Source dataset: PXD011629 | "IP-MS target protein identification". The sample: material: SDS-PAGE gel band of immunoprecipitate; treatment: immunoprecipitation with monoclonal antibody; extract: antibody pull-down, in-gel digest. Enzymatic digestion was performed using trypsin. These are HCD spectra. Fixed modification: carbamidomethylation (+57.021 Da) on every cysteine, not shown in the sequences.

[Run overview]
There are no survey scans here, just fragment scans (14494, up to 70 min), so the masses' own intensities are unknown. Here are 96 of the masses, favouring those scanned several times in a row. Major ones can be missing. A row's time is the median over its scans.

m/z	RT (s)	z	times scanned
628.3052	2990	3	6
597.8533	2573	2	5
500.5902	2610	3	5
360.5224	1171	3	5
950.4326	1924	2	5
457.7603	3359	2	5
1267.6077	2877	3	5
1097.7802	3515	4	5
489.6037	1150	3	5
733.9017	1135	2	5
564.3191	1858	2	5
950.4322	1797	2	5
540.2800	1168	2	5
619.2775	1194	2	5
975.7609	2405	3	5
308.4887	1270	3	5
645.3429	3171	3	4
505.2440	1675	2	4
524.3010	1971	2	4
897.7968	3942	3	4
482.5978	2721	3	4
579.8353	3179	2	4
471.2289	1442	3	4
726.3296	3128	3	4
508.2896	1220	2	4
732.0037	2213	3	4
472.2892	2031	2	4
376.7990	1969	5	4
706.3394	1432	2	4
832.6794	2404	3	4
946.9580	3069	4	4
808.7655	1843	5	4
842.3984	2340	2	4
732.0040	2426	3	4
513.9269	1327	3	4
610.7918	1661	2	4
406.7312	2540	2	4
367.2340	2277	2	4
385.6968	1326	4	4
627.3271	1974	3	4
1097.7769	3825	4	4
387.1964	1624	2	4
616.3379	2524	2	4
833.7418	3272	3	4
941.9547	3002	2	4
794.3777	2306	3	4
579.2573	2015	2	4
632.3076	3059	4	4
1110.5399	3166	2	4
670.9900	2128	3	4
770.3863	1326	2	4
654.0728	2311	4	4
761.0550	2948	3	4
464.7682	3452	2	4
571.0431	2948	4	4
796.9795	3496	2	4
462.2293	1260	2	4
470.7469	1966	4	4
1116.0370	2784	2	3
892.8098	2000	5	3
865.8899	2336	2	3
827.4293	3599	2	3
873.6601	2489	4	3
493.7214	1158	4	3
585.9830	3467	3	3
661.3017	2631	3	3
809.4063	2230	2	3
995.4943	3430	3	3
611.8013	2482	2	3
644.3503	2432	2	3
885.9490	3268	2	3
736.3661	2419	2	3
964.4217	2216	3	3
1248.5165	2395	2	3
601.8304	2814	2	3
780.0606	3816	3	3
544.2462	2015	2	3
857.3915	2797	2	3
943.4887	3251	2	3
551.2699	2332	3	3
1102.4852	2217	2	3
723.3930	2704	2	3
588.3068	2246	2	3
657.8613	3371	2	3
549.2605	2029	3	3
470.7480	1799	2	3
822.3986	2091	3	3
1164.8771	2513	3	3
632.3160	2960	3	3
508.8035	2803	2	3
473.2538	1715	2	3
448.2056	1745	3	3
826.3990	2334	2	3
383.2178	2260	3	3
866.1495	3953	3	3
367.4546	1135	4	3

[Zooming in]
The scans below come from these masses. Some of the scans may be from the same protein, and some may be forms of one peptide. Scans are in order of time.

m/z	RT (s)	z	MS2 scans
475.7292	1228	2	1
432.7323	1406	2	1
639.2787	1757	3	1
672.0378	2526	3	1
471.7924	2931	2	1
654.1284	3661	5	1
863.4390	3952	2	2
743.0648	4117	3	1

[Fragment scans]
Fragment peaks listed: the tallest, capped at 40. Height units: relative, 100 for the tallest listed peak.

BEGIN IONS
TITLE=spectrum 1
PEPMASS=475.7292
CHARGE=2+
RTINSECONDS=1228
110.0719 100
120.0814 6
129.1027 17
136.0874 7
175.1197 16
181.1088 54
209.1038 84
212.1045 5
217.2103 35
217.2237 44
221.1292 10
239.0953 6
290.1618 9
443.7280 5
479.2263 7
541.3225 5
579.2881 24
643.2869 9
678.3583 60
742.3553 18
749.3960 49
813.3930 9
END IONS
Leading candidate: HAVGTM(ox)YR [99%]
Source protein: Mitochondrial thiamine pyrophosphate carrier (SLC25A19, Q9HC21, Homo sapiens)
What each peak is: y1 (175.1197); y5 (643.2869); y6 (742.3553); y7 (813.3930); b2 (209.1038); y5-CH4SO (579.2881); y6-CH4SO (678.3583); y7-CH4SO (749.3960); b3-H2O (290.1618); a2 (181.1088); prec-CH4SO^2 (443.7280); immonium H (110.0719)

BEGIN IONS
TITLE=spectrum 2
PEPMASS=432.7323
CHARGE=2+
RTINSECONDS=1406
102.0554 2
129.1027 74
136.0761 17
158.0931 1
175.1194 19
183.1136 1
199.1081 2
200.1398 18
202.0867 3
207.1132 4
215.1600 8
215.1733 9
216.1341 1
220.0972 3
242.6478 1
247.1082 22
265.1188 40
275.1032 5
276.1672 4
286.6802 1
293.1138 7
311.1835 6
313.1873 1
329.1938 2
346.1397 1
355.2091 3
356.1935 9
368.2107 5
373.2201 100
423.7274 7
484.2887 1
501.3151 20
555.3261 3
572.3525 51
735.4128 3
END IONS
Leading candidate: SFEKPTR [75%]
What each peak is: y1 (175.1194); y2 (276.1672); y3 (373.2201); y4 (501.3151); y1-NH3 (158.0931); y3-H2O (355.2091); y3-NH3 (356.1935); y4-NH3 (484.2887); y4-NH3^2 (242.6478); b3-H2O (346.1397); a2 (207.1132); prec-H2O^2 (423.7274); immonium E (102.0554)

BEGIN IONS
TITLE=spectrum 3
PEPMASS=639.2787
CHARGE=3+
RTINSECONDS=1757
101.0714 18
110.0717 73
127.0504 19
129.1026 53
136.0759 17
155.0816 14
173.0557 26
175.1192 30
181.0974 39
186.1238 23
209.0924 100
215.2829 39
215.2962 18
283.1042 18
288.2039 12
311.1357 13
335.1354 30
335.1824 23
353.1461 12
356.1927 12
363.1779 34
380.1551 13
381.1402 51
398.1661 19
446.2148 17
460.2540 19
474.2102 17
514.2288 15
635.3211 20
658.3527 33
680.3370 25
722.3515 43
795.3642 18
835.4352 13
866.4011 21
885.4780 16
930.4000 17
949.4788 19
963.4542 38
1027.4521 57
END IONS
Leading candidate: EPGDQGPAHPPGADM(ox)SHSL [60%]
Source protein: Small ribosomal subunit protein uS2m (MRPS2, Q9Y399, Homo sapiens), if the peptide is right
What each peak is: y3 (356.1927); y6^2 (353.1461); y9 (930.4000); y10 (1027.4521); y10^2 (514.2288); y9-CH4SO (866.4011); y10-CH4SO (963.4542); b2-H2O (209.0924); b4-H2O (381.1402); internal GPAH (363.1779); internal PGDQ (398.1661); immonium Q (101.0714); immonium H (110.0717)

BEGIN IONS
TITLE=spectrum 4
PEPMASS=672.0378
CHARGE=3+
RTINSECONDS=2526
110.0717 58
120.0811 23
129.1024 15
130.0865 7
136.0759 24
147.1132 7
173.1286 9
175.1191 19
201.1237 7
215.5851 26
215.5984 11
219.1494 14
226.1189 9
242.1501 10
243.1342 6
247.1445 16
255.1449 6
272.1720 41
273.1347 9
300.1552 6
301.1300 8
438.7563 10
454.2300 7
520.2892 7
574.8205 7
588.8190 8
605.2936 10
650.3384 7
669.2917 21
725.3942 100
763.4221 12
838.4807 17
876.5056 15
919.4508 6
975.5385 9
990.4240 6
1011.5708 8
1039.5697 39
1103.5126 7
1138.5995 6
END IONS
Leading candidate: ARDHGLLIYHIPQVEPR [99%]
Source protein: Small ribosomal subunit protein mS40 (MRPS18B, Q9Y676, Homo sapiens)
What each peak is: y1 (175.1191); y2 (272.1720); y6 (725.3942); y7 (838.4807); y8 (975.5385); y9 (1138.5995); b6 (650.3384); b7 (763.4221); b8 (876.5056); b8^2 (438.7563); b9 (1039.5697); b9^2 (520.2892); b10^2 (588.8190); y2-NH3 (255.1449); a9 (1011.5708); internal PQ (226.1189); internal YH-CO (273.1347); internal YH (301.1300); internal PQVE (454.2300); immonium H (110.0717); immonium Y (136.0759)

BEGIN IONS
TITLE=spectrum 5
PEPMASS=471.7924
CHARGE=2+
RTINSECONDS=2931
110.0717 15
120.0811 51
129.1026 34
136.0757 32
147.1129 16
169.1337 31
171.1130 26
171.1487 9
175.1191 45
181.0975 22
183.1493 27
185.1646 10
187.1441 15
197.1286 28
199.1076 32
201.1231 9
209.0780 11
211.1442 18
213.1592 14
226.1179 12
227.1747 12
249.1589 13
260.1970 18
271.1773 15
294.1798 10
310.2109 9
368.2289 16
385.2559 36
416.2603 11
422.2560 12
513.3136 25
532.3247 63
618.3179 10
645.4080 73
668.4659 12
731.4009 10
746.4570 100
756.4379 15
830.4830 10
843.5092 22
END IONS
Leading candidate: VPTLFPLR [50%]; else VPTIFPLR [50%]
Source protein: THAP domain-containing protein 11 (THAP11, Q96EK4, Homo sapiens)
What each peak is (first sequence): y1 (175.1191); y3 (385.2559); y4 (532.3247); y5 (645.4080); y6 (746.4570); y7 (843.5092); y7^2 (422.2560); b2 (197.1286); y2-NH3 (271.1773); y3-NH3 (368.2289); a2 (169.1337); internal PT-CO (171.1130); internal PT-H2O (181.0975); internal PL-CO (183.1493); internal PT (199.1076); internal PL (211.1442); immonium F (120.0811)

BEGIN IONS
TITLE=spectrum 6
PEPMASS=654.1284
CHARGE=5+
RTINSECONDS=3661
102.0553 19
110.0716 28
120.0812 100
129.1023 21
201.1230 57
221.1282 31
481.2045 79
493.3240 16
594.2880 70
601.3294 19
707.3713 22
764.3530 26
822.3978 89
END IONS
Leading candidate: LDHDIIDLEQTATHLQLALNFTAHM(ox)AYR [60%]
Source protein: Small ribosomal subunit protein uS2m (MRPS2, Q9Y399, Homo sapiens), if the peptide is right
What each peak is: y6 (764.3530); b4 (481.2045); b5 (594.2880); b6 (707.3713); b7 (822.3978); a2 (201.1230); immonium E (102.0553); immonium H (110.0716); immonium F (120.0812)

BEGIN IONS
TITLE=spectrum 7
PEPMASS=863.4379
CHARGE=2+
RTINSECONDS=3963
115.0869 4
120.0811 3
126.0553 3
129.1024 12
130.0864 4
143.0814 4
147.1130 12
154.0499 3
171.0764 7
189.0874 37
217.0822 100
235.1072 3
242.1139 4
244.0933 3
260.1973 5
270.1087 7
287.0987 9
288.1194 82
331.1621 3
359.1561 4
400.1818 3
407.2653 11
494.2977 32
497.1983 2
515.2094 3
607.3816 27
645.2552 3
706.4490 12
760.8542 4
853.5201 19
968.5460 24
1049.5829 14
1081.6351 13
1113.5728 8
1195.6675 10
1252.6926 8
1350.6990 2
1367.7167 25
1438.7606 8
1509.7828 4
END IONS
Leading candidate: ATEGDGGGLTTARQVHR [65%]
Source protein: Bifunctional aspartokinase/homoserine dehydrogenase 2, chloroplastic Aspartokinase Homoserine dehydrogenase (ZEAMMB73_Zm00001d005535, A0A1D6ENN1, Zea mays), if the peptide is right
What each peak is: y8 (968.5460); y9 (1081.6351); y11 (1195.6675); y12 (1252.6926); y13 (1367.7167); b4 (359.1561); b8 (645.2552); y13-NH3 (1350.6990); a4 (331.1621)

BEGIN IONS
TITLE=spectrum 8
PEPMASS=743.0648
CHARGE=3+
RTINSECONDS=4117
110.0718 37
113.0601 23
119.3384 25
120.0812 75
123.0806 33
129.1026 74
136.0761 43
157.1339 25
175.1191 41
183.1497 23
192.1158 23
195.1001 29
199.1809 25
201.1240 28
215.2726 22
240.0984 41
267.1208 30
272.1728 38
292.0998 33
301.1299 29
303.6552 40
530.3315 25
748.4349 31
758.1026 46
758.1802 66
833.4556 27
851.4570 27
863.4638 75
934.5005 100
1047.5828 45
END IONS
Leading candidate: unidentified

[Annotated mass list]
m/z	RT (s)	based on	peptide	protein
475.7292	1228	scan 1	HAVGTM(ox)YR	SLC25A19
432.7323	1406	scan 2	SFEKPTR (uncertain)	-
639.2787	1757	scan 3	EPGDQGPAHPPGADM(ox)SHSL (uncertain)	MRPS2, if the peptide is right
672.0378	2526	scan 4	ARDHGLLIYHIPQVEPR	MRPS18B
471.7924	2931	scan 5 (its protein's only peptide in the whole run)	VPTLFPLR (I or L uncertain)	THAP11 (rests on one peptide)
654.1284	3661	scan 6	LDHDIIDLEQTATHLQLALNFTAHM(ox)AYR (uncertain)	MRPS2, if the peptide is right
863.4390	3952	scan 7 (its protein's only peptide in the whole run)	ATEGDGGGLTTARQVHR (uncertain)	Bifunctional aspartokinase/homoserine dehydrogenase 2, chloroplastic Aspartokinase Homoserine dehydrogenase (A0A1D6ENN1), if the peptide is right (rests on one peptide)
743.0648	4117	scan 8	unknown	-